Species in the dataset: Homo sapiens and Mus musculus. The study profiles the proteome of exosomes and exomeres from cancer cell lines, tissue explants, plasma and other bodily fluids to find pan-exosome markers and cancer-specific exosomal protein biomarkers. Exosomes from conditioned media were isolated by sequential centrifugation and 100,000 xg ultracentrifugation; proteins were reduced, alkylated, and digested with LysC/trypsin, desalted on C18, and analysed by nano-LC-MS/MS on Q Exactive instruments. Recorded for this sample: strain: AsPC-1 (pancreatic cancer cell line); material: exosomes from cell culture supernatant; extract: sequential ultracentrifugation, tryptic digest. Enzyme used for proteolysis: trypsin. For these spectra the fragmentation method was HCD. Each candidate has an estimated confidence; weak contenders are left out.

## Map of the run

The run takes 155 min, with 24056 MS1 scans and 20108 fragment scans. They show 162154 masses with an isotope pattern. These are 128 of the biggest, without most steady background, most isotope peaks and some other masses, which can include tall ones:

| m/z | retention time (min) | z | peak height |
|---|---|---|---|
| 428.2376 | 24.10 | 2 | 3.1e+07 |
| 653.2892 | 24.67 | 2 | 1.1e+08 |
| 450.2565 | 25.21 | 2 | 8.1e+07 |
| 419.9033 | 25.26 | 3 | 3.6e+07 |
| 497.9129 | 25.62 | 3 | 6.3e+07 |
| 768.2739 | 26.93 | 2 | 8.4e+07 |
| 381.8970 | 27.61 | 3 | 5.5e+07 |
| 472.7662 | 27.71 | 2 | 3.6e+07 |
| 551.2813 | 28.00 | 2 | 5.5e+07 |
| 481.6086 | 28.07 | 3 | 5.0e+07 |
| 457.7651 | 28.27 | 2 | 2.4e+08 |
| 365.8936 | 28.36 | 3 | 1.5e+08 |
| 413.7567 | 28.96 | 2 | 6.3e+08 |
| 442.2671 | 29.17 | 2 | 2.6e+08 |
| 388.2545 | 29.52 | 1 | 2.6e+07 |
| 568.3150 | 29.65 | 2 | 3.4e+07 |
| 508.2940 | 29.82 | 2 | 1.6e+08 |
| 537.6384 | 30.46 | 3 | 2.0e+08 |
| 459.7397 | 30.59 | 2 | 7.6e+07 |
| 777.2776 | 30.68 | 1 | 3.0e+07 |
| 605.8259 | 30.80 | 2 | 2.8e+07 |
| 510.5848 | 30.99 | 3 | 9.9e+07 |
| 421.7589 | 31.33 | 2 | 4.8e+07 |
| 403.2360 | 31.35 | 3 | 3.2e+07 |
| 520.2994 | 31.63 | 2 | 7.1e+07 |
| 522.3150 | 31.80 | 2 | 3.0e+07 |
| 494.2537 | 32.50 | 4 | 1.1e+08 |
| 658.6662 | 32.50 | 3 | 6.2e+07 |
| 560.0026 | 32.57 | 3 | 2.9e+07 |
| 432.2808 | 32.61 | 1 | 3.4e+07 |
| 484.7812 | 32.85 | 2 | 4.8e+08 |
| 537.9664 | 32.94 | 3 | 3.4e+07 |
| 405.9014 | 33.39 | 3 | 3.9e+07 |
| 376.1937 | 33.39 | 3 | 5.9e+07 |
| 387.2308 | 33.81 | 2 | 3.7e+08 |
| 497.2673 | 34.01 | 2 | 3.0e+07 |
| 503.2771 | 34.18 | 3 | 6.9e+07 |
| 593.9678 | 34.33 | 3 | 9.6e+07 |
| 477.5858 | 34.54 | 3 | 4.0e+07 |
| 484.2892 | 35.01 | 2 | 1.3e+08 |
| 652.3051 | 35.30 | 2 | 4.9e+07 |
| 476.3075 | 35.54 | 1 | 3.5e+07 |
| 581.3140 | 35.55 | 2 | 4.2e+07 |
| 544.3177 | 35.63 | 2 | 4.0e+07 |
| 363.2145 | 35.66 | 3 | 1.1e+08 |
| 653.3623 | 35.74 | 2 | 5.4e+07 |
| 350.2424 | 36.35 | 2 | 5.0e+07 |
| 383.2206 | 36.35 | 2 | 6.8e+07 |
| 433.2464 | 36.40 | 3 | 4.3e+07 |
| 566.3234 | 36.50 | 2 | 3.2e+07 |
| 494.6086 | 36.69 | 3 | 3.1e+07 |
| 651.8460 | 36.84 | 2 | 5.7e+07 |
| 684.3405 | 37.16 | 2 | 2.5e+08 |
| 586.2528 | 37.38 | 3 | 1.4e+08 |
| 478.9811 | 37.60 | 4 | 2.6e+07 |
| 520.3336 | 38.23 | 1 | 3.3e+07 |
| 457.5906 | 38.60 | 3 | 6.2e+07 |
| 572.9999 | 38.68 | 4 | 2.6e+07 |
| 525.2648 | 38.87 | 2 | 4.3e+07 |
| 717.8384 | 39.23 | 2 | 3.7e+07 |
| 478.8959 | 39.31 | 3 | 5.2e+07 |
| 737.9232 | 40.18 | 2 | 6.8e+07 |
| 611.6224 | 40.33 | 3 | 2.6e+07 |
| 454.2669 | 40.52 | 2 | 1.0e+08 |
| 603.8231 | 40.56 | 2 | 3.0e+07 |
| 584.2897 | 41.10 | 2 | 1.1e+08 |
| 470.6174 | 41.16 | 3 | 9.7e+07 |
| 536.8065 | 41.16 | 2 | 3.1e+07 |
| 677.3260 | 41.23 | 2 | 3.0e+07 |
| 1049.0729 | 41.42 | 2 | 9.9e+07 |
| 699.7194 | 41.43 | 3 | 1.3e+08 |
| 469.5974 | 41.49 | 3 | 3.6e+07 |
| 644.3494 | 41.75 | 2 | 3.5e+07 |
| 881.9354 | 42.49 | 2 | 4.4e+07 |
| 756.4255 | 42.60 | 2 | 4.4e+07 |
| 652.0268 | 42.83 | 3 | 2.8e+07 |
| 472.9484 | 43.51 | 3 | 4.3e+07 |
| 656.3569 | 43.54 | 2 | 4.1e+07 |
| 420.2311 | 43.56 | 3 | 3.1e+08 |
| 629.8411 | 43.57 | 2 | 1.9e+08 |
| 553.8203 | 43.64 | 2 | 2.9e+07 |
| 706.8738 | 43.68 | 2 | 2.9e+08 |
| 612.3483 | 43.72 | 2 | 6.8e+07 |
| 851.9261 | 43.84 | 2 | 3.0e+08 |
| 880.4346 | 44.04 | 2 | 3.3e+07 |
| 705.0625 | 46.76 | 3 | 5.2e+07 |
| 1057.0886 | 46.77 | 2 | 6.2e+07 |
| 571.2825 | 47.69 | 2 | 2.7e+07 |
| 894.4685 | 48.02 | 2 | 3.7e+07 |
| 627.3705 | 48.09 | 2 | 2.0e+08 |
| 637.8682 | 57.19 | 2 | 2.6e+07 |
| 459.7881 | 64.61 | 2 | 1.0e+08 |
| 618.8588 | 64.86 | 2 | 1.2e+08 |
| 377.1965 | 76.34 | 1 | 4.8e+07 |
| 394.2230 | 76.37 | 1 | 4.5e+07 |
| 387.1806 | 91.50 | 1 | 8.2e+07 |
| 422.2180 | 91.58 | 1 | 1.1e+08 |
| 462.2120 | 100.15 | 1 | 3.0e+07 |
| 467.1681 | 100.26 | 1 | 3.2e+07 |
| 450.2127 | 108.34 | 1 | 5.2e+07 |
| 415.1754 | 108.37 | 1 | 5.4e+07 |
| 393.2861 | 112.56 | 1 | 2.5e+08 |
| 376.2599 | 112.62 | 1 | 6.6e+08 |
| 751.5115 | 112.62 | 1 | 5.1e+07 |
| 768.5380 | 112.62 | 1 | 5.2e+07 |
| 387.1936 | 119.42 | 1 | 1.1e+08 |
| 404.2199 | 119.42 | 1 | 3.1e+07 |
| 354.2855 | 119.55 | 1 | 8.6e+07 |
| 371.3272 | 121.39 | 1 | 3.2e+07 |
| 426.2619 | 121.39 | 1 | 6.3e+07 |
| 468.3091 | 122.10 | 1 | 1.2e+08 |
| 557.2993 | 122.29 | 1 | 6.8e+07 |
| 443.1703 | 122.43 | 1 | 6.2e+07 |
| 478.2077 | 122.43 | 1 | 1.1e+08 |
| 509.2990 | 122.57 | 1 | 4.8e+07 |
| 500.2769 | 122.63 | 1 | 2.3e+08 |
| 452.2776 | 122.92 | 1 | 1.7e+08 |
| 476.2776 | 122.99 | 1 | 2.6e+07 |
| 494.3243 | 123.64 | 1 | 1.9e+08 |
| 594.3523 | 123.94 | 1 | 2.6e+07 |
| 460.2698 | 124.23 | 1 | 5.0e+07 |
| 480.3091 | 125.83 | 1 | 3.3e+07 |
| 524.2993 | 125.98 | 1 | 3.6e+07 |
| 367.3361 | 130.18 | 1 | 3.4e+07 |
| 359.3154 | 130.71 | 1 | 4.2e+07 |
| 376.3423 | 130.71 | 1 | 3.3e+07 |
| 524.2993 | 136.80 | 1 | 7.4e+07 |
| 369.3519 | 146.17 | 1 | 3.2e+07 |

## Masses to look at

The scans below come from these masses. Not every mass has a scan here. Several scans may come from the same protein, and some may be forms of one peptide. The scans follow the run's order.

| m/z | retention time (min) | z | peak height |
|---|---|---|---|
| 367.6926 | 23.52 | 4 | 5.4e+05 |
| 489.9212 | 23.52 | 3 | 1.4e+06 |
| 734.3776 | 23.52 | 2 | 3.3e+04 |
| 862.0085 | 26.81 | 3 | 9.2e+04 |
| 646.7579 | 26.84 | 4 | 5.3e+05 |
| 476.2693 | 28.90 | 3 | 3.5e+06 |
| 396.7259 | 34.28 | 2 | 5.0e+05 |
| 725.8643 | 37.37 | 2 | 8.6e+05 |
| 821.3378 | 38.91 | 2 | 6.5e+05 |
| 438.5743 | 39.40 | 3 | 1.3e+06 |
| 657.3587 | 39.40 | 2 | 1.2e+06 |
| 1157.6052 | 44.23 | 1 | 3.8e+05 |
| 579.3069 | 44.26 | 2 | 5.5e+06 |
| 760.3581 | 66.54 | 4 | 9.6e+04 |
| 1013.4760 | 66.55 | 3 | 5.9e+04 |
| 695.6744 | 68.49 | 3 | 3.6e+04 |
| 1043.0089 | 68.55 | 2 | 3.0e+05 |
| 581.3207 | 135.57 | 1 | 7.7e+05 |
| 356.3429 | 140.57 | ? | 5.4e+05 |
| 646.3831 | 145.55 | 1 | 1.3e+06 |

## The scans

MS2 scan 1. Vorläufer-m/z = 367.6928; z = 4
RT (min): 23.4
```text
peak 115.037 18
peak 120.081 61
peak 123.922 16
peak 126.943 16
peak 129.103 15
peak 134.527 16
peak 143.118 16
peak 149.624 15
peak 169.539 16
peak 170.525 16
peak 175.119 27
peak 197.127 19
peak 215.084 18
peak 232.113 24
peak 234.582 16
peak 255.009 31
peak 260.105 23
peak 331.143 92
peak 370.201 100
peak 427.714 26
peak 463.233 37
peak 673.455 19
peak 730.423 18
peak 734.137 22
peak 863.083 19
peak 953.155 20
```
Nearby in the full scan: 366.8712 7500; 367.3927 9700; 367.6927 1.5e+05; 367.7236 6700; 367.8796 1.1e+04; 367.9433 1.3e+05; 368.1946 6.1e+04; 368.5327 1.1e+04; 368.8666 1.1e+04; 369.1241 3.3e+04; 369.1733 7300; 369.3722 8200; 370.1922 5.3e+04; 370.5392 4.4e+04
Proposed sequence: C(+57.02)VAVIADSRPHSR
ID confidence: 0.99
From: 5,6-dihydroxyindole-2-carboxylic acid oxidase (Tyrp1, P07147, Mus musculus)
Assigned peaks: 175.119 -> y1 | 232.113 -> a2 | 260.105 -> b2 | 331.143 -> b3 | 370.201 -> y6++ | 427.714 -> y7++ | 463.233 -> y8++

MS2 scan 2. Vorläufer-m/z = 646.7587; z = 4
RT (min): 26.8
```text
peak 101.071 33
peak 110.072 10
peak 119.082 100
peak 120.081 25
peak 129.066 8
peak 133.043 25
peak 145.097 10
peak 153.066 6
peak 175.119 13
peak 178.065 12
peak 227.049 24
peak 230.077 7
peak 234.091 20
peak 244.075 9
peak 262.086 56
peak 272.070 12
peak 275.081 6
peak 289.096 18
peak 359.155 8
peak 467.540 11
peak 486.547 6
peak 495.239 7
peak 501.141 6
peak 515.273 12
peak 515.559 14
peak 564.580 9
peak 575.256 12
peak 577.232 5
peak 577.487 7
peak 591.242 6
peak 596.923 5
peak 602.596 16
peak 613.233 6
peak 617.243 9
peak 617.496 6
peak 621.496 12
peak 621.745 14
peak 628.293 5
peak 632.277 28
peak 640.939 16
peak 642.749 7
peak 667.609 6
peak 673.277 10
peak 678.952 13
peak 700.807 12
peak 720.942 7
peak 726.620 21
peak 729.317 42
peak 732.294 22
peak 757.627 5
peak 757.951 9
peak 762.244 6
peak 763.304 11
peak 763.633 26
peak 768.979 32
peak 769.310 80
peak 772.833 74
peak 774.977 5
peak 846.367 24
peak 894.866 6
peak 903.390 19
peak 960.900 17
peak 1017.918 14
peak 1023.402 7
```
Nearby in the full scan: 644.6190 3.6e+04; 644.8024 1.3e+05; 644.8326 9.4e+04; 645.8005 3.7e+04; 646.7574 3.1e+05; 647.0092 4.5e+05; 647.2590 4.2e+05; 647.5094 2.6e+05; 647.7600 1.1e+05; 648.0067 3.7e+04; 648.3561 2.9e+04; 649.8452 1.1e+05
Proposed sequence: TC(+57.02)QC(+57.02)NDNFSGHNC(+57.02)GTC(+57.02)RPGWR
ID confidence: 0.99
From: 5,6-dihydroxyindole-2-carboxylic acid oxidase (Tyrp1, P07147, Mus musculus)
Assigned peaks: 101.071 -> Imm-Q | 110.072 -> Imm-H | 120.081 -> Imm-F | 133.043 -> Imm-C(cam) | 175.119 -> y1 | 230.077 -> internal-ND | 234.091 -> a2 | 244.075 -> b2-H2O | 262.086 -> b2 | 275.081 -> internal-C(+57.02)N | 289.096 -> internal-C(+57.02)Q | 467.540 -> y11+++ | 486.547 -> y12+++ | 495.239 -> y8++ | 515.273 -> y4 | 515.559 -> y13+++ | 564.580 -> y14+++ | 575.256 -> y9++ | 602.596 -> y15+++ | 621.496 -> y20++++ | 621.745 -> y20++++ iso1 | 632.277 -> y10++ | 640.939 -> y16+++ | 678.952 -> y17+++ | 700.807 -> y11++ | 729.317 -> y12++ | 732.294 -> y18+++ | 772.833 -> y13++ | 774.977 -> y19+++ | 846.367 -> y14++ | 903.390 -> y15++ | 960.900 -> y16++ | 1017.918 -> y17++

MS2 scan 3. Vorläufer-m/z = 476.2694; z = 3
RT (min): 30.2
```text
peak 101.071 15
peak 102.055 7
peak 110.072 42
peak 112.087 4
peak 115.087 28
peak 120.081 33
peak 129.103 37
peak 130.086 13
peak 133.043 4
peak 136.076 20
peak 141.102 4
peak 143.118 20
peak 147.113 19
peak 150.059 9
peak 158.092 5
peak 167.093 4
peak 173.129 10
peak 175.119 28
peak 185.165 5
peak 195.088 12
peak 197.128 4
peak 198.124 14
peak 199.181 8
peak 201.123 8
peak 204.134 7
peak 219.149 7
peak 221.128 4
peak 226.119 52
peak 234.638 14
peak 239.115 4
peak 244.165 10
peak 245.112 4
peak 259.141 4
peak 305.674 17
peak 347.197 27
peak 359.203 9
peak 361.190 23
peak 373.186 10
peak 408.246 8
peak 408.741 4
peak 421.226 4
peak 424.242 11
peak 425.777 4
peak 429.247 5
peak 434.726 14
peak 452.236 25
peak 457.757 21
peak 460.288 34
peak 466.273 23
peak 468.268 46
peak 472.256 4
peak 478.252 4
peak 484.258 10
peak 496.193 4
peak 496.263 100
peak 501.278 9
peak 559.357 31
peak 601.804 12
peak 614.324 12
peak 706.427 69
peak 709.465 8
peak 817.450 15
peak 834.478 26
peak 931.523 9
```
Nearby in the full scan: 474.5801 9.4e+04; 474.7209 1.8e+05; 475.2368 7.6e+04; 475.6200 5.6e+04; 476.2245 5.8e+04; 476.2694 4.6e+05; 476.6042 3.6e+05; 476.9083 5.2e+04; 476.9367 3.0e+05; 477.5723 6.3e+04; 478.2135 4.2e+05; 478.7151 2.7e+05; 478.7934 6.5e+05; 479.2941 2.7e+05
Proposed sequence: RTTHPQFVIATR
ID confidence: 0.99
From: 5,6-dihydroxyindole-2-carboxylic acid oxidase (Tyrp1, P07147, Mus musculus)
Assigned peaks: 101.071 -> Imm-Q | 110.072 -> Imm-H | 112.087 -> Imm-R-NH3 | 120.081 -> Imm-F | 158.092 -> y1-NH3 | 175.119 -> y1 | 198.124 -> internal-PQ-CO | 226.119 -> internal-PQ | 239.115 -> internal-TH | 259.141 -> y2-NH3 | 359.203 -> b3 | 361.190 -> b6++ | 373.186 -> internal-PQF | 408.741 -> y7-H2O++ | 434.726 -> b7++ | 457.757 -> y8-NH3++ | 460.288 -> y4 | 466.273 -> y8++ | 468.268 -> a4 | 472.256 -> internal-PQFV | 478.252 -> b4-H2O | 484.258 -> b8++ | 496.263 -> b4 | 559.357 -> y5 | 706.427 -> y6 | 817.450 -> y7-NH3 | 834.478 -> y7 | 931.523 -> y8

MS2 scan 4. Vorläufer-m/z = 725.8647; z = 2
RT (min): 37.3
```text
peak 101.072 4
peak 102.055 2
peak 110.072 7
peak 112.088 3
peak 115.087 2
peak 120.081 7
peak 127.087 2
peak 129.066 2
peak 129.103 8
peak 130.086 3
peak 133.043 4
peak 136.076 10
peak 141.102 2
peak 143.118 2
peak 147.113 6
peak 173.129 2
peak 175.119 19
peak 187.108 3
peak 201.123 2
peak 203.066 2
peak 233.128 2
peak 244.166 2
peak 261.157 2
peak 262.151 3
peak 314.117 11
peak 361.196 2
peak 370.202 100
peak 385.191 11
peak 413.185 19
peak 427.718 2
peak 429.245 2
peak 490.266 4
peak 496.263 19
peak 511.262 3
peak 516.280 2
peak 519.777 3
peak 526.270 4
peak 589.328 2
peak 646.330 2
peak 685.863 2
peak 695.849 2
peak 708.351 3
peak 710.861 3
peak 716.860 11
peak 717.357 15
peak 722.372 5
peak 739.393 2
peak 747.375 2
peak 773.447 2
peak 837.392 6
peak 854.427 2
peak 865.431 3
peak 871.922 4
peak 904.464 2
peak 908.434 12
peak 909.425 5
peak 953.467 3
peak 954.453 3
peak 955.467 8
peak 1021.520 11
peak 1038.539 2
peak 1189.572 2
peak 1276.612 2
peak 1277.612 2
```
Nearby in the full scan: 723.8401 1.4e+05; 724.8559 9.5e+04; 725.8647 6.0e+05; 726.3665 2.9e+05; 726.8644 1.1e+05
Compared with scan 1, this peptide measures about 17.03 Da lighter. Shared peaks include that scan's y1, y6++ and y7++. Shifted by that mass: that scan's b3 to 314.117.
Proposed sequence: C(+39.99)VAVIADSRPHSR
ID confidence: 0.70
From: 5,6-dihydroxyindole-2-carboxylic acid oxidase (Tyrp1, P07147, Mus musculus), if the peptide is right
Assigned peaks: 110.072 -> Imm-H | 112.088 -> Imm-R-NH3 | 175.119 -> y1 | 203.066 -> internal-DS | 262.151 -> y2 | 314.117 -> b3 | 361.196 -> y6-H2O++ | 370.202 -> y6++ | 385.191 -> a4 | 413.185 -> b4 | 427.718 -> y7++ | 496.263 -> y4 | 511.262 -> y9-NH3++ | 519.777 -> y9++ | 526.270 -> b5 | 716.860 -> parent-H2O++ | 717.357 -> parent-NH3++ | 722.372 -> y6-NH3 | 739.393 -> y6 | 837.392 -> y7-NH3 | 854.427 -> y7 | 908.434 -> y8-NH3 | 955.467 -> b9 | 1021.520 -> y9-NH3 | 1038.539 -> y9 | 1189.572 -> b11 | 1276.612 -> b12 | 1277.612 -> b12 iso1

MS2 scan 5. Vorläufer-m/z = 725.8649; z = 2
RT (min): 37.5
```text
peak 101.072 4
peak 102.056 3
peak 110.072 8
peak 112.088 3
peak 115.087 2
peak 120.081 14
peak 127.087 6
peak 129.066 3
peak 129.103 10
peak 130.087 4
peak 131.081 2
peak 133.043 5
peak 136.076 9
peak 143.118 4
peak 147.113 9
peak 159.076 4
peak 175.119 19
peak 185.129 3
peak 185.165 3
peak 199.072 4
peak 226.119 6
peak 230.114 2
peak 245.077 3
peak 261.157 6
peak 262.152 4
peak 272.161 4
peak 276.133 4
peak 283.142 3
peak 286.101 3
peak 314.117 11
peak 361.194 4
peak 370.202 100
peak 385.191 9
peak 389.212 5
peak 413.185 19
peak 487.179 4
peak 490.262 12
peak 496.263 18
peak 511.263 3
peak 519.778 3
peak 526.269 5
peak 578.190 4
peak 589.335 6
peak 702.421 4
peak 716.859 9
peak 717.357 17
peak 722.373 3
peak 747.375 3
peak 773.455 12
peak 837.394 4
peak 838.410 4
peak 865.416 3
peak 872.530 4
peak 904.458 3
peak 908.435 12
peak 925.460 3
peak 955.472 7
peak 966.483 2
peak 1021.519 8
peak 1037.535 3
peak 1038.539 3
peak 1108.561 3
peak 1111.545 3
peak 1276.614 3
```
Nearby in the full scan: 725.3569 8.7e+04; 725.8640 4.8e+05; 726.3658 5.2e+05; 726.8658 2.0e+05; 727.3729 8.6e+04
Against scan 1, this peptide measures about 17.03 Da lighter. Recurring here: that scan's y1 and y6++. Shifted by that mass: scan 1's b3 to 314.117.
Proposed sequence: C(+39.99)VAVIADSRPHSR
ID confidence: 0.70
From: 5,6-dihydroxyindole-2-carboxylic acid oxidase (Tyrp1, P07147, Mus musculus), if the peptide is right
Assigned peaks: 110.072 -> Imm-H | 112.088 -> Imm-R-NH3 | 175.119 -> y1 | 185.129 -> internal-IA | 262.152 -> y2 | 314.117 -> b3 | 361.194 -> y6-H2O++ | 370.202 -> y6++ | 385.191 -> a4 | 413.185 -> b4 | 496.263 -> y4 | 511.263 -> y9-NH3++ | 519.778 -> y9++ | 526.269 -> b5 | 716.859 -> parent-H2O++ | 717.357 -> parent-NH3++ | 722.373 -> y6-NH3 | 837.394 -> y7-NH3 | 908.435 -> y8-NH3 | 925.460 -> y8 | 955.472 -> b9 | 1021.519 -> y9-NH3 | 1038.539 -> y9 | 1276.614 -> b12

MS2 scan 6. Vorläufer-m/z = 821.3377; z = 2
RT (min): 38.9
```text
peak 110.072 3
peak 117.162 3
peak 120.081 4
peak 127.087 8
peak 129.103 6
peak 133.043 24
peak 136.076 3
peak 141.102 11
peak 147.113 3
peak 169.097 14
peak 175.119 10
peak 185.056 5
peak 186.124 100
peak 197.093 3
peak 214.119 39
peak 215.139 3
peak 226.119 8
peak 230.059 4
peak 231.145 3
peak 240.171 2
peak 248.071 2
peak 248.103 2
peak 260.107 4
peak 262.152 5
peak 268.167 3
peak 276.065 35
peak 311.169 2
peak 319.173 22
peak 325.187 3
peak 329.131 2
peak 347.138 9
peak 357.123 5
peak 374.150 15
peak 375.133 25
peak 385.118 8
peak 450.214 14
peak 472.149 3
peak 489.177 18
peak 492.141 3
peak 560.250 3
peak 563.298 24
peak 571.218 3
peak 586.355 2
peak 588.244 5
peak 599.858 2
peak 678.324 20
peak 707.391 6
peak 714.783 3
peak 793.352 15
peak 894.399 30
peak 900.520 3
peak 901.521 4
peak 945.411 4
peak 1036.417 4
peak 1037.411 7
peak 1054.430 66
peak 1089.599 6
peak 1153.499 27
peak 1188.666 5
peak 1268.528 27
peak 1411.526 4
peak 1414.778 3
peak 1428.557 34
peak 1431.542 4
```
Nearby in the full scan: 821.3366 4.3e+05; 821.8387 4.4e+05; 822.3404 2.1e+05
Proposed sequence: NVC(+57.02)DVC(+57.02)TDDLMGSR
ID confidence: 0.99
From: 5,6-dihydroxyindole-2-carboxylic acid oxidase (Tyrp1, P07147, Mus musculus)
Assigned peaks: 133.043 -> Imm-C(cam) | 175.119 -> y1 | 186.124 -> a2 | 197.093 -> b2-NH3 | 214.119 -> b2 | 248.071 -> internal-C(+57.02)D-CO | 260.107 -> internal-VC(+57.02) | 262.152 -> y2 | 276.065 -> internal-C(+57.02)D | 319.173 -> y3 | 357.123 -> b3-NH3 | 374.150 -> b3 | 375.133 -> internal-VC(+57.02)D | 450.214 -> y4 | 472.149 -> b4-NH3 | 489.177 -> b4 | 492.141 -> internal-C(+57.02)TDD | 560.250 -> a5 | 563.298 -> y5 | 571.218 -> b5-NH3 | 588.244 -> b5 | 678.324 -> y6 | 714.783 -> y12++ | 793.352 -> y7 | 894.399 -> y8 | 1036.417 -> y9-H2O | 1037.411 -> y9-NH3 | 1054.430 -> y9 | 1153.499 -> y10 | 1268.528 -> y11 | 1411.526 -> y12-NH3 | 1428.557 -> y12

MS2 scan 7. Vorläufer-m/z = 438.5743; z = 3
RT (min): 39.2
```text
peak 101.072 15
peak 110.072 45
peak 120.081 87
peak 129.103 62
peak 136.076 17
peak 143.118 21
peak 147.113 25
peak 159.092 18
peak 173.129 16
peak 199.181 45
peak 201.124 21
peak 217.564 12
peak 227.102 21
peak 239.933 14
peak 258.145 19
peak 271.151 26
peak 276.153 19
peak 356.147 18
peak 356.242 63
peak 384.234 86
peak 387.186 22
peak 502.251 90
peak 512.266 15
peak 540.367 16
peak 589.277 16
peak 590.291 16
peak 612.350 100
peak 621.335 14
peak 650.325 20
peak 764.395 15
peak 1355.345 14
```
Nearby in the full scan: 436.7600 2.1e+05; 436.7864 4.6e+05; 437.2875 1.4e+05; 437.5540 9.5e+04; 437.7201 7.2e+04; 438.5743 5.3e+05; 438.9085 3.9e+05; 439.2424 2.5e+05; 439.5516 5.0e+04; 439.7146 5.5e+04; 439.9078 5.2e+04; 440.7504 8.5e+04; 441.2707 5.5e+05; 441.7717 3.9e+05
Proposed sequence: RNLLDLSPEEK
ID confidence: 0.99
From: 5,6-dihydroxyindole-2-carboxylic acid oxidase (Tyrp1, P07147, Mus musculus)
Assigned peaks: 129.103 -> y1-H2O | 147.113 -> y1 | 173.129 -> internal-LS-CO | 201.124 -> internal-LS | 227.102 -> internal-PE | 258.145 -> y2-H2O | 271.151 -> b2 | 276.153 -> y2 | 356.147 -> internal-PEE | 356.242 -> a3 | 384.234 -> b3 | 387.186 -> y3-H2O | 502.251 -> y4 | 589.277 -> y5 | 612.350 -> b5

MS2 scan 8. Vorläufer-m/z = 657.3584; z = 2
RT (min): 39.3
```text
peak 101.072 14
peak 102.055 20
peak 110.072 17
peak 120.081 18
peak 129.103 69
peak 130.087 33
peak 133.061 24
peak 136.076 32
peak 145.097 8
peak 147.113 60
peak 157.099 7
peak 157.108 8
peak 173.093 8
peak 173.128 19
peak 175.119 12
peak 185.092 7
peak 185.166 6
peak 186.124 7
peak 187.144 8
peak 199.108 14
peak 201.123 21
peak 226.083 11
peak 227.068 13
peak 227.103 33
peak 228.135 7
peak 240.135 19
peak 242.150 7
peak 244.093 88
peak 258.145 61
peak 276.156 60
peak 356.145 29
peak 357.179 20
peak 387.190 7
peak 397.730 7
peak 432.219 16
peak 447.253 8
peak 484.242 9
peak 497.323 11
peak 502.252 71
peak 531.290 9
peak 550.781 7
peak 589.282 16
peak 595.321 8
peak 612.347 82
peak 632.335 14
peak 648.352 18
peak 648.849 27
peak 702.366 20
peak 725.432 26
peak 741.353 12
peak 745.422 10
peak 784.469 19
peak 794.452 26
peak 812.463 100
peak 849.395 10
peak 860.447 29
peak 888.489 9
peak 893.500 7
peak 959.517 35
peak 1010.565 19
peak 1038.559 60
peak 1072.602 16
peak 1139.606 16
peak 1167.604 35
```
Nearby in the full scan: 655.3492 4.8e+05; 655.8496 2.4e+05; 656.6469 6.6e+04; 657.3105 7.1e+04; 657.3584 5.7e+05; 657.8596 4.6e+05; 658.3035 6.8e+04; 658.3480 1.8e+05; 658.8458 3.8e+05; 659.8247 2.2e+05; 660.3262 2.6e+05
The same neutral mass as scan 7, in a different charge state and at about the same time. Recurring here: that scan's b5, y1, y2, y4 and y5.
Proposed sequence: RNLLDLSPEEK
ID confidence: 0.99
From: 5,6-dihydroxyindole-2-carboxylic acid oxidase (Tyrp1, P07147, Mus musculus)
Assigned peaks: 102.055 -> Imm-E | 129.103 -> y1-H2O | 130.087 -> y1-NH3 | 147.113 -> y1 | 157.099 -> internal-SP-CO | 173.128 -> internal-LS-CO | 185.092 -> internal-SP | 199.108 -> internal-PE-CO | 201.123 -> internal-LS | 227.103 -> internal-PE | 228.135 -> internal-NL | 258.145 -> y2-H2O | 276.156 -> y2 | 356.145 -> internal-PEE | 387.190 -> y3-H2O | 397.730 -> b7-H2O++ | 484.242 -> y4-H2O | 497.323 -> b4 | 502.252 -> y4 | 589.282 -> y5 | 595.321 -> b5-NH3 | 612.347 -> b5 | 648.352 -> parent-H2O++ | 648.849 -> parent-NH3++ | 702.366 -> y6 | 725.432 -> b6 | 784.469 -> a7 | 794.452 -> b7-H2O | 812.463 -> b7 | 1010.565 -> a9 | 1038.559 -> b9 | 1139.606 -> y10-H2O | 1167.604 -> b10
Probable co-eluting peptide: DQIVDLTVGNNK, 2+, precursor 658.35. Ions: 244.093 -> b2 | 357.179 -> b3 | 432.219 -> y4 | 531.290 -> y5 | 632.335 -> y6 | 745.422 -> y7 | 860.447 -> y8 | 959.517 -> y9 | 1072.602 -> y10

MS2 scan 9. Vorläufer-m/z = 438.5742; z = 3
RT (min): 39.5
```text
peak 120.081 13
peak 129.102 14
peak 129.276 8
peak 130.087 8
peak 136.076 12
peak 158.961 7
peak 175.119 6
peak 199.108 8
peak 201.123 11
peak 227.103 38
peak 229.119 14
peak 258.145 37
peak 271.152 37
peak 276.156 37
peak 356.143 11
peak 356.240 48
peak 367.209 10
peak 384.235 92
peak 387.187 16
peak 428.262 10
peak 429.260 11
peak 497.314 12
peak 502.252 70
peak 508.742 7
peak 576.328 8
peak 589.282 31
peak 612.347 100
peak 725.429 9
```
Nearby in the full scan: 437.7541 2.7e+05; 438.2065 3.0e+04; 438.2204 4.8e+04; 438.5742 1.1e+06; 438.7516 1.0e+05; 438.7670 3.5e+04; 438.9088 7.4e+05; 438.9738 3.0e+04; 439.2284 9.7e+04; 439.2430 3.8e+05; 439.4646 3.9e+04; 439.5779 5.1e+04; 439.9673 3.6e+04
Same precursor as scan 7 and at about the same time. Recurring here: that scan's b2, b3, b5, y2, y4 and y5.
Proposed sequence: RNLLDLSPEEK
ID confidence: 0.99
From: 5,6-dihydroxyindole-2-carboxylic acid oxidase (Tyrp1, P07147, Mus musculus)
Assigned peaks: 129.102 -> y1-H2O | 130.087 -> y1-NH3 | 199.108 -> internal-PE-CO | 201.123 -> internal-LS | 227.103 -> internal-PE | 229.119 -> internal-LD | 258.145 -> y2-H2O | 271.152 -> b2 | 276.156 -> y2 | 356.143 -> internal-PEE | 356.240 -> a3 | 367.209 -> b3-NH3 | 384.235 -> b3 | 387.187 -> y3-H2O | 497.314 -> b4 | 502.252 -> y4 | 589.282 -> y5 | 612.347 -> b5 | 725.429 -> b6

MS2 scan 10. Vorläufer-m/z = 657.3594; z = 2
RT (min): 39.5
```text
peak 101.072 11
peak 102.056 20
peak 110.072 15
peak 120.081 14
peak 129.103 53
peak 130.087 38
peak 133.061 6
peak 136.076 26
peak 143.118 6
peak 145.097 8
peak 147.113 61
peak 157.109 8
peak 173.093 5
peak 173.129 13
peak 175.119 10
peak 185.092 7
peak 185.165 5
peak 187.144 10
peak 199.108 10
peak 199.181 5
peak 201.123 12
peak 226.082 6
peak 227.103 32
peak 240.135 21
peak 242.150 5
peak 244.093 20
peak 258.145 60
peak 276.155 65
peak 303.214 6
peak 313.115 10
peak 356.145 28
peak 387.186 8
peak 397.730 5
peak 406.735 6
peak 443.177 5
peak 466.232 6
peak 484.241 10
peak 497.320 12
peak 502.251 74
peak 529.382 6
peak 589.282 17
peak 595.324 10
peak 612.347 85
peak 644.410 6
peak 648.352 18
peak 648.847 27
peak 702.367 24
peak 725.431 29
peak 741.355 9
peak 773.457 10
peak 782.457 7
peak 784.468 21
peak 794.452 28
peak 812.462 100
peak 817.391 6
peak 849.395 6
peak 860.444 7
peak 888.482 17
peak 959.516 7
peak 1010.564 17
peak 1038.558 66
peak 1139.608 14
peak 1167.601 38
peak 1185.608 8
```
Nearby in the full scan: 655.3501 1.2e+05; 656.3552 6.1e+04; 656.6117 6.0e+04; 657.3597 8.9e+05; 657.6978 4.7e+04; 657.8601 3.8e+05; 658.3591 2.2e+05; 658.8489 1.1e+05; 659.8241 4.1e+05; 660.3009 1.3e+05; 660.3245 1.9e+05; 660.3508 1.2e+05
The same precursor as scan 8 and at about the same time. Recurring here: that scan's b7, b9, b10, y1, y2, y4, y5 and y6.
Proposed sequence: RNLLDLSPEEK
ID confidence: 0.99
From: 5,6-dihydroxyindole-2-carboxylic acid oxidase (Tyrp1, P07147, Mus musculus)
Assigned peaks: 102.056 -> Imm-E | 129.103 -> y1-H2O | 130.087 -> y1-NH3 | 147.113 -> y1 | 173.129 -> internal-LS-CO | 185.092 -> internal-SP | 199.108 -> internal-PE-CO | 201.123 -> internal-LS | 227.103 -> internal-PE | 258.145 -> y2-H2O | 276.155 -> y2 | 356.145 -> internal-PEE | 387.186 -> y3-H2O | 397.730 -> b7-H2O++ | 406.735 -> b7++ | 443.177 -> internal-SPEE | 484.241 -> y4-H2O | 497.320 -> b4 | 502.251 -> y4 | 589.282 -> y5 | 595.324 -> b5-NH3 | 612.347 -> b5 | 648.352 -> parent-H2O++ | 648.847 -> parent-NH3++ | 702.367 -> y6 | 725.431 -> b6 | 784.468 -> a7 | 794.452 -> b7-H2O | 812.462 -> b7 | 817.391 -> y7 | 1010.564 -> a9 | 1038.558 -> b9 | 1139.608 -> a10 | 1167.601 -> b10

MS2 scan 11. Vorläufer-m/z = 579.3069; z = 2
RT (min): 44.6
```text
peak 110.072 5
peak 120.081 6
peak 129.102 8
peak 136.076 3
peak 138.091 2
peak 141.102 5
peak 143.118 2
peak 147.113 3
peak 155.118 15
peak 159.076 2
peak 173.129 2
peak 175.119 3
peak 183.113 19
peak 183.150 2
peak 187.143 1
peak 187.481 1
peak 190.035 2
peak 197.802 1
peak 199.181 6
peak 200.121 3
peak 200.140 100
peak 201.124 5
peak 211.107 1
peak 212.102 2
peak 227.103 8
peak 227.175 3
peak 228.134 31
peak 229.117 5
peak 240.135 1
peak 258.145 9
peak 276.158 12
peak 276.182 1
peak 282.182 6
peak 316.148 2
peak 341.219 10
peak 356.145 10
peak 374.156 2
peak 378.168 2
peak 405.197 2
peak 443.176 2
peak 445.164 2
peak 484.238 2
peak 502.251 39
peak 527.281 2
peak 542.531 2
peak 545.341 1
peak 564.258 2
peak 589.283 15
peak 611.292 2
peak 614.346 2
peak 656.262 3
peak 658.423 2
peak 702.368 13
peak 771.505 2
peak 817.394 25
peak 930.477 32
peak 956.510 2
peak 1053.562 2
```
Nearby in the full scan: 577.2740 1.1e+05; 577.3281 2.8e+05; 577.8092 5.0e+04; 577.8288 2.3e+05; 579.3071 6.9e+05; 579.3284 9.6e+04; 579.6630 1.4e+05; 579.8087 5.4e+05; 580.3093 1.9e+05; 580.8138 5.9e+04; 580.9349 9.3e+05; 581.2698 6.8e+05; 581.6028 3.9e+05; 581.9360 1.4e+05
Relative to scan 9, the neutral mass is about 156.10 Da lighter. Recurring here: that scan's y2, y4 and y5. Shifted by that mass: that scan's b3 to 228.134 (b2 here), b4 to 341.219 (b3 here).
Proposed sequence: NLLDLSPEEK
ID confidence: 0.99
From: 5,6-dihydroxyindole-2-carboxylic acid oxidase (Tyrp1, P07147, Mus musculus)
Assigned peaks: 129.102 -> y1-H2O | 147.113 -> y1 | 173.129 -> internal-LS-CO | 183.113 -> internal-LS-H2O | 199.181 -> internal-LL-CO | 200.140 -> a2 | 201.124 -> internal-LS | 211.107 -> b2-NH3 | 227.103 -> internal-PE | 227.175 -> internal-LL | 228.134 -> b2 | 229.117 -> internal-LD | 258.145 -> y2-H2O | 276.158 -> y2 | 316.148 -> internal-DLS | 341.219 -> b3 | 356.145 -> internal-PEE | 405.197 -> y3 | 443.176 -> internal-SPEE | 484.238 -> y4-H2O | 502.251 -> y4 | 589.283 -> y5 | 702.368 -> y6 | 817.394 -> y7 | 930.477 -> y8

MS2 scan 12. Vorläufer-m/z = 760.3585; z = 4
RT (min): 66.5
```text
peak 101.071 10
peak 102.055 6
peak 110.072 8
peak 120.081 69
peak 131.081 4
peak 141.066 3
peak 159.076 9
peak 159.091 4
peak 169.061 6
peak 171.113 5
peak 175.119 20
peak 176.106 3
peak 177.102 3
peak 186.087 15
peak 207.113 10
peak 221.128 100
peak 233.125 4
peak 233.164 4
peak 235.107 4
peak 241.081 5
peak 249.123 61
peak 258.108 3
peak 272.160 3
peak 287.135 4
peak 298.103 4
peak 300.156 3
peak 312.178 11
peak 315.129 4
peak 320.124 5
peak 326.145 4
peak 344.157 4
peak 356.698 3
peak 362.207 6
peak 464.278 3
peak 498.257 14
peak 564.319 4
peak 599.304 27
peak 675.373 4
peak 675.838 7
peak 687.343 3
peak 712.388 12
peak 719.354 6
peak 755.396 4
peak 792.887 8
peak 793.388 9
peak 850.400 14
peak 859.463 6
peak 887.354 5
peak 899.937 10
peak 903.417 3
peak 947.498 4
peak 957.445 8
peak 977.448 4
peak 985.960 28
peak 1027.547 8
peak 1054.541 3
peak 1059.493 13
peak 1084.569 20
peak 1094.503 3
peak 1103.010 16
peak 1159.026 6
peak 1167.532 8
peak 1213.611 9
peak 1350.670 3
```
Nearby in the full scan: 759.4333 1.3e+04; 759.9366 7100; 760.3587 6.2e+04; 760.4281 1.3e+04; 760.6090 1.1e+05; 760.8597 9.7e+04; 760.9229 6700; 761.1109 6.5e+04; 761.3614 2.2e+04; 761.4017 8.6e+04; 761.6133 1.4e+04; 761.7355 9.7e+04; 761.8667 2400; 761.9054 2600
Proposed sequence: TFLGTGQESFGDVDFSHEGPAFLTWHR
ID confidence: 0.99
From: 5,6-dihydroxyindole-2-carboxylic acid oxidase (Tyrp1, P07147, Mus musculus)
Assigned peaks: 101.071 -> Imm-Q | 102.055 -> Imm-E | 110.072 -> Imm-H | 120.081 -> Imm-F | 131.081 -> internal-GT-CO | 141.066 -> internal-GT-H2O | 159.076 -> internal-GT | 159.091 -> Imm-W | 171.113 -> internal-LG | 175.119 -> y1 | 186.087 -> internal-GQ | 207.113 -> internal-SF-CO | 221.128 -> a2 | 235.107 -> internal-SF | 249.123 -> b2 | 258.108 -> internal-QE | 272.160 -> internal-LGT | 287.135 -> internal-TGQ | 300.156 -> y4++ | 312.178 -> y2 | 315.129 -> internal-GQE | 320.124 -> internal-FGD | 344.157 -> internal-GTGQ | 356.698 -> y5++ | 362.207 -> b3 | 498.257 -> y3 | 599.304 -> y4 | 675.838 -> y11++ | 687.343 -> b7-H2O | 712.388 -> y5 | 719.354 -> y12++ | 792.887 -> y13++ | 793.388 -> y13++ iso1 | 850.400 -> y14++ | 859.463 -> y6 | 899.937 -> y15++ | 903.417 -> b9-H2O | 957.445 -> y16++ | 977.448 -> y17-NH3++ | 985.960 -> y17++ | 1027.547 -> y8 | 1059.493 -> y18++ | 1084.569 -> y9 | 1094.503 -> y19-NH3++ | 1103.010 -> y19++ | 1159.026 -> y20-NH3++ | 1167.532 -> y20++ | 1213.611 -> y10 | 1350.670 -> y11

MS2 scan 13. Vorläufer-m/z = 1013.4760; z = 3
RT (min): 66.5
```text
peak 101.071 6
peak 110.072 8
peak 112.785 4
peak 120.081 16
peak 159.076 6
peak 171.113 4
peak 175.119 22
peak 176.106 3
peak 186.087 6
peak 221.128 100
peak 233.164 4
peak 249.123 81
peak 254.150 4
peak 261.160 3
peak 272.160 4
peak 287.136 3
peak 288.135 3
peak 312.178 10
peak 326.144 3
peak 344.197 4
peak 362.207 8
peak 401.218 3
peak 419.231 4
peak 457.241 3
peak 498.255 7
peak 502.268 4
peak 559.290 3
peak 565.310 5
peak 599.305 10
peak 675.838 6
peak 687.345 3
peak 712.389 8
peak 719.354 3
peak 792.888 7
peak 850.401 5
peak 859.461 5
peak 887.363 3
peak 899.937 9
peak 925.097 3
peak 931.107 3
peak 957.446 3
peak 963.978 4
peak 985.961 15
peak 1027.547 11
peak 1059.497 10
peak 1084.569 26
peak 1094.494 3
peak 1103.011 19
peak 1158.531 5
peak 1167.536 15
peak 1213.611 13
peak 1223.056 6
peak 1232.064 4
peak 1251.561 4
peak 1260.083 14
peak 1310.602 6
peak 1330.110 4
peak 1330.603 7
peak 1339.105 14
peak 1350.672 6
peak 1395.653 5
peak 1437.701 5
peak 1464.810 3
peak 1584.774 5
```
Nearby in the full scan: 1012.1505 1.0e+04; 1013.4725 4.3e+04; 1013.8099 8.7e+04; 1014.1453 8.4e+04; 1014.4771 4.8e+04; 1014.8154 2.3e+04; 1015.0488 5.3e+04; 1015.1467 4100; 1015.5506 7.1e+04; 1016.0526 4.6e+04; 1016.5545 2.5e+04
Same neutral mass as scan 12, at another charge and at about the same time. Recurring here: scan 12's y13++, y14++, y15++, y16++, y17++, y18++, y19++ and y20++.
Proposed sequence: TFLGTGQESFGDVDFSHEGPAFLTWHR
ID confidence: 0.99
From: 5,6-dihydroxyindole-2-carboxylic acid oxidase (Tyrp1, P07147, Mus musculus)
Assigned peaks: 101.071 -> Imm-Q | 110.072 -> Imm-H | 120.081 -> Imm-F | 159.076 -> internal-GT | 171.113 -> internal-LG | 175.119 -> y1 | 186.087 -> internal-GQ | 221.128 -> a2 | 233.164 -> internal-FL-CO | 249.123 -> b2 | 254.150 -> internal-LGT-H2O | 261.160 -> internal-FL | 272.160 -> internal-LGT | 287.136 -> internal-TGQ | 288.135 -> internal-TW | 312.178 -> y2 | 344.197 -> b3-H2O | 362.207 -> b3 | 401.218 -> b4-H2O | 419.231 -> b4 | 457.241 -> y7-NH3++ | 498.255 -> y3 | 502.268 -> b5-H2O | 559.290 -> b6-H2O | 599.305 -> y4 | 675.838 -> y11++ | 687.345 -> b7-H2O | 712.389 -> y5 | 719.354 -> y12++ | 792.888 -> y13++ | 850.401 -> y14++ | 859.461 -> y6 | 899.937 -> y15++ | 957.446 -> y16++ | 985.961 -> y17++ | 1027.547 -> y8 | 1059.497 -> y18++ | 1084.569 -> y9 | 1094.494 -> y19-NH3++ | 1103.011 -> y19++ | 1158.531 -> y20-H2O++ | 1167.536 -> y20++ | 1213.611 -> y10 | 1223.056 -> y21-NH3++ | 1251.561 -> y22-NH3++ | 1260.083 -> y22++ | 1310.602 -> y23++ | 1330.110 -> y24-H2O++ | 1330.603 -> y24-NH3++ | 1339.105 -> y24++ | 1350.672 -> y11 | 1395.653 -> y25++ | 1437.701 -> y12 | 1584.774 -> y13

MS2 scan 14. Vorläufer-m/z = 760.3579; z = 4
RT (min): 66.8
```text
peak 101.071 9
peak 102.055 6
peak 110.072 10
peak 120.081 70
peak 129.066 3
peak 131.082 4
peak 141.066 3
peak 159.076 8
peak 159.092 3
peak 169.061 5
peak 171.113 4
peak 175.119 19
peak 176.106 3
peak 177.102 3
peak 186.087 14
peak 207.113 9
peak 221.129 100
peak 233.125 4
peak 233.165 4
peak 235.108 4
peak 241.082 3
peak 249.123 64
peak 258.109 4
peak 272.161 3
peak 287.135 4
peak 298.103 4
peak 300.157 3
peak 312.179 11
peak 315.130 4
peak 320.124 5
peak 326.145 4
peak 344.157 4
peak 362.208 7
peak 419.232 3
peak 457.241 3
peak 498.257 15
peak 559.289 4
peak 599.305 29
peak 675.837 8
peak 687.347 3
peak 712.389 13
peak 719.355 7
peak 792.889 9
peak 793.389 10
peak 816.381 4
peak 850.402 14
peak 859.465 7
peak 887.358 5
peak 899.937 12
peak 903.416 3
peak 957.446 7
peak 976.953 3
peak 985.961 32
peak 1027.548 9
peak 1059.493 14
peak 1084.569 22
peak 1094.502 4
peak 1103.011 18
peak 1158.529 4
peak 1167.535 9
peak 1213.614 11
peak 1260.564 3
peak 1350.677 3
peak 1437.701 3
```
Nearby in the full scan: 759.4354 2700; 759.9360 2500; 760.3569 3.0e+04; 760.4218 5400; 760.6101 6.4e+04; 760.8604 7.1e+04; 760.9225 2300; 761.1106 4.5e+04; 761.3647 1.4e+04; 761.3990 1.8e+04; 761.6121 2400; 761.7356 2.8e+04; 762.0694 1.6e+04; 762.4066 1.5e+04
The same precursor as scan 12 and at about the same time. Shared peaks include that scan's y13++, y14++, y15++, y16++, y17++, y18++, y19++ and y20++.
Proposed sequence: TFLGTGQESFGDVDFSHEGPAFLTWHR
ID confidence: 0.99
From: 5,6-dihydroxyindole-2-carboxylic acid oxidase (Tyrp1, P07147, Mus musculus)
Assigned peaks: 101.071 -> Imm-Q | 102.055 -> Imm-E | 110.072 -> Imm-H | 120.081 -> Imm-F | 131.082 -> internal-GT-CO | 141.066 -> internal-GT-H2O | 159.076 -> internal-GT | 159.092 -> Imm-W | 171.113 -> internal-LG | 175.119 -> y1 | 186.087 -> internal-GQ | 207.113 -> internal-SF-CO | 221.129 -> a2 | 235.108 -> internal-SF | 249.123 -> b2 | 258.109 -> internal-QE | 272.161 -> internal-LGT | 287.135 -> internal-TGQ | 300.157 -> y4++ | 312.179 -> y2 | 315.130 -> internal-GQE | 320.124 -> internal-FGD | 344.157 -> internal-GTGQ | 362.208 -> b3 | 419.232 -> b4 | 457.241 -> y7-NH3++ | 498.257 -> y3 | 559.289 -> b6-H2O | 599.305 -> y4 | 675.837 -> y11++ | 687.347 -> b7-H2O | 712.389 -> y5 | 719.355 -> y12++ | 792.889 -> y13++ | 793.389 -> y13++ iso1 | 816.381 -> b8-H2O | 850.402 -> y14++ | 859.465 -> y6 | 899.937 -> y15++ | 903.416 -> b9-H2O | 957.446 -> y16++ | 976.953 -> y17-H2O++ | 985.961 -> y17++ | 1027.548 -> y8 | 1059.493 -> y18++ | 1084.569 -> y9 | 1094.502 -> y19-NH3++ | 1103.011 -> y19++ | 1158.529 -> y20-H2O++ | 1167.535 -> y20++ | 1213.614 -> y10 | 1350.677 -> y11 | 1437.701 -> y12

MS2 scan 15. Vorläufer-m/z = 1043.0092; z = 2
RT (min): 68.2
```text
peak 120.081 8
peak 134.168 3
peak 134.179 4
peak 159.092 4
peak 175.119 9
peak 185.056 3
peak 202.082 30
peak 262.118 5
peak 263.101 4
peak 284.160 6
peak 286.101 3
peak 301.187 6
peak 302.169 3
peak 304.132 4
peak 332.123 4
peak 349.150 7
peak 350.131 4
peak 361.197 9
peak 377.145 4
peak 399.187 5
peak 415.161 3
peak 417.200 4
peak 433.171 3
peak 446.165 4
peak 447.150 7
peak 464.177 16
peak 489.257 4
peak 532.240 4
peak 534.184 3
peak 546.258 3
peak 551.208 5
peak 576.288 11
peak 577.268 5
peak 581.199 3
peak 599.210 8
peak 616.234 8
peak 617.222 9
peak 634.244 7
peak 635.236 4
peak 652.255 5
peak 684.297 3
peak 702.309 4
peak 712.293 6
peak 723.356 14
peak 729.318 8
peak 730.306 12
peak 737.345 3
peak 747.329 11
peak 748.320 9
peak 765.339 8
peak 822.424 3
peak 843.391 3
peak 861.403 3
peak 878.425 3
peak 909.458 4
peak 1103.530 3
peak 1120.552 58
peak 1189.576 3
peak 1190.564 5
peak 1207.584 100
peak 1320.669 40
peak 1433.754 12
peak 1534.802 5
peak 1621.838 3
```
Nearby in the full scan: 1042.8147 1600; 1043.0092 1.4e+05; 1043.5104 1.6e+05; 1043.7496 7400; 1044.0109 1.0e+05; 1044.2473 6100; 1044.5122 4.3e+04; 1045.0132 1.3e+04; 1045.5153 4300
Proposed sequence: SNFDSTLISPNSVFSQWR
ID confidence: 0.99
From: 5,6-dihydroxyindole-2-carboxylic acid oxidase (Tyrp1, P07147, Mus musculus)
Assigned peaks: 120.081 -> Imm-F | 159.092 -> Imm-W | 175.119 -> y1 | 185.056 -> b2-NH3 | 202.082 -> b2 | 262.118 -> internal-NF | 263.101 -> internal-FD | 284.160 -> internal-STL-H2O | 302.169 -> internal-STL | 332.123 -> b3-NH3 | 349.150 -> b3 | 361.197 -> y2 | 377.145 -> internal-NFD | 417.200 -> internal-DSTL | 446.165 -> b4-H2O | 447.150 -> b4-NH3 | 464.177 -> b4 | 489.257 -> y3 | 534.184 -> b5-NH3 | 551.208 -> b5 | 576.288 -> y4 | 634.244 -> b6-H2O | 635.236 -> b6-NH3 | 652.255 -> b6 | 723.356 -> y5 | 737.345 -> a7 | 747.329 -> b7-H2O | 748.320 -> b7-NH3 | 765.339 -> b7 | 822.424 -> y6 | 861.403 -> b8-NH3 | 878.425 -> b8 | 909.458 -> y7 | 1103.530 -> y9-NH3 | 1120.552 -> y9 | 1189.576 -> y10-H2O | 1190.564 -> y10-NH3 | 1207.584 -> y10 | 1320.669 -> y11 | 1433.754 -> y12 | 1534.802 -> y13 | 1621.838 -> y14

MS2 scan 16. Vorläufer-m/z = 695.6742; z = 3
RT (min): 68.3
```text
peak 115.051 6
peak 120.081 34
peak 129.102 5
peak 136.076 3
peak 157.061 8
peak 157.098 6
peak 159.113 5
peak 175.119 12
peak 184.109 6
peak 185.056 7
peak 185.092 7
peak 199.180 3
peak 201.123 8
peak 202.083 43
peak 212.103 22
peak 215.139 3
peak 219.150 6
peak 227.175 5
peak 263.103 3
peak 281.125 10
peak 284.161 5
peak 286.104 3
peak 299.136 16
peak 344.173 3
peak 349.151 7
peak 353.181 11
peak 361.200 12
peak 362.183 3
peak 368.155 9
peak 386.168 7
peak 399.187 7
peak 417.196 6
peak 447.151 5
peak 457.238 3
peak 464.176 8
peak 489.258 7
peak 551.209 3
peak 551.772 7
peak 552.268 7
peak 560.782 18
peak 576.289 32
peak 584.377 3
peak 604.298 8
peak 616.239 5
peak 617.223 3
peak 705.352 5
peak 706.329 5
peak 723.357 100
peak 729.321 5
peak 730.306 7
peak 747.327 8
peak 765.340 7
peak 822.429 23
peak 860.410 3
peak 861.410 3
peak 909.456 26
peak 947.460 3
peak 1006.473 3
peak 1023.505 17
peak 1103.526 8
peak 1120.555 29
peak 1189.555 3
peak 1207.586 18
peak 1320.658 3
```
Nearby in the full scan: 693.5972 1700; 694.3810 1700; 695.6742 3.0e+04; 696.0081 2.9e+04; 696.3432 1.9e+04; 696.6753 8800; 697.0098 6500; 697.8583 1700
Same neutral mass as scan 15, in a different charge state and at about the same time. Shared peaks include scan 15's y2, y3, y4, y5, y6, y7, y9 and y10.
Proposed sequence: SNFDSTLISPNSVFSQWR
ID confidence: 0.99
From: 5,6-dihydroxyindole-2-carboxylic acid oxidase (Tyrp1, P07147, Mus musculus)
Assigned peaks: 120.081 -> Imm-F | 157.098 -> internal-SP-CO | 175.119 -> y1 | 184.109 -> internal-PN-CO | 185.056 -> b2-NH3 | 185.092 -> internal-SP | 199.180 -> internal-LI-CO | 201.123 -> internal-IS | 202.083 -> b2 | 212.103 -> internal-PN | 215.139 -> internal-TL | 227.175 -> internal-LI | 263.103 -> internal-FD | 281.125 -> internal-SPN-H2O | 299.136 -> internal-SPN | 344.173 -> y2-NH3 | 349.151 -> b3 | 353.181 -> y5-H2O++ | 361.200 -> y2 | 362.183 -> y5++ | 386.168 -> internal-SPNS | 417.196 -> internal-DSTL | 447.151 -> b4-NH3 | 464.176 -> b4 | 489.258 -> y3 | 551.209 -> b5 | 551.772 -> y9-H2O++ | 552.268 -> y9-NH3++ | 560.782 -> y9++ | 576.289 -> y4 | 604.298 -> y10++ | 705.352 -> y5-H2O | 706.329 -> y5-NH3 | 723.357 -> y5 | 747.327 -> b7-H2O | 765.340 -> b7 | 822.429 -> y6 | 860.410 -> b8-H2O | 861.410 -> b8-H2O iso1 | 909.456 -> y7 | 1006.473 -> y8-NH3 | 1023.505 -> y8 | 1103.526 -> y9-NH3 | 1120.555 -> y9 | 1207.586 -> y10

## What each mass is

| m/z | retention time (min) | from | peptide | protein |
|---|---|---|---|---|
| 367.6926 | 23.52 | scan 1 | C(+57.02)VAVIADSRPHSR | Tyrp1 |
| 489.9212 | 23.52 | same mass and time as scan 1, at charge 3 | C(+57.02)VAVIADSRPHSR | Tyrp1 |
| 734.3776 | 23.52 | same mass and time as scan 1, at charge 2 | C(+57.02)VAVIADSRPHSR | Tyrp1 |
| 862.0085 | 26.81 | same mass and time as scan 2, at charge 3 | TC(+57.02)QC(+57.02)NDNFSGHNC(+57.02)GTC(+57.02)RPGWR | Tyrp1 |
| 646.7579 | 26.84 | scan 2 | TC(+57.02)QC(+57.02)NDNFSGHNC(+57.02)GTC(+57.02)RPGWR | Tyrp1 |
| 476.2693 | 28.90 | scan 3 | RTTHPQFVIATR | Tyrp1 |
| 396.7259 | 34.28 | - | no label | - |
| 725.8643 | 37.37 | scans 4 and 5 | C(+39.99)VAVIADSRPHSR (uncertain) | Tyrp1, if the peptide is right |
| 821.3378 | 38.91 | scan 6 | NVC(+57.02)DVC(+57.02)TDDLMGSR | Tyrp1 |
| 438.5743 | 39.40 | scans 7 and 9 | RNLLDLSPEEK | Tyrp1 |
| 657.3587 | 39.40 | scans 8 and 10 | RNLLDLSPEEK | Tyrp1 |
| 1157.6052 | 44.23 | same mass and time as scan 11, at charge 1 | NLLDLSPEEK | Tyrp1 |
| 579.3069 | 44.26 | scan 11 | NLLDLSPEEK | Tyrp1 |
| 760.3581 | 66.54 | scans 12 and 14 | TFLGTGQESFGDVDFSHEGPAFLTWHR | Tyrp1 |
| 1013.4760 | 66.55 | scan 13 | TFLGTGQESFGDVDFSHEGPAFLTWHR | Tyrp1 |
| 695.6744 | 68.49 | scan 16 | SNFDSTLISPNSVFSQWR | Tyrp1 |
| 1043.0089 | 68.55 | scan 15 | SNFDSTLISPNSVFSQWR | Tyrp1 |
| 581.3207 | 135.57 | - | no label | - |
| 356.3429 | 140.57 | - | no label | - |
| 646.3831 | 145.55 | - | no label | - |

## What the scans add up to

- Scans 1, 2, 3, 6, 7, 8, 9, 10, 11, 12, 13, 14, 15 and 16: 8 peptides of 5,6-dihydroxyindole-2-carboxylic acid oxidase (Tyrp1, P07147, Mus musculus). These scans cover residues 65-77, 98-118, 131-141, 153-164, 199-225 and 256-287 of its 537 residues. Scans 4 and 5 may belong here too.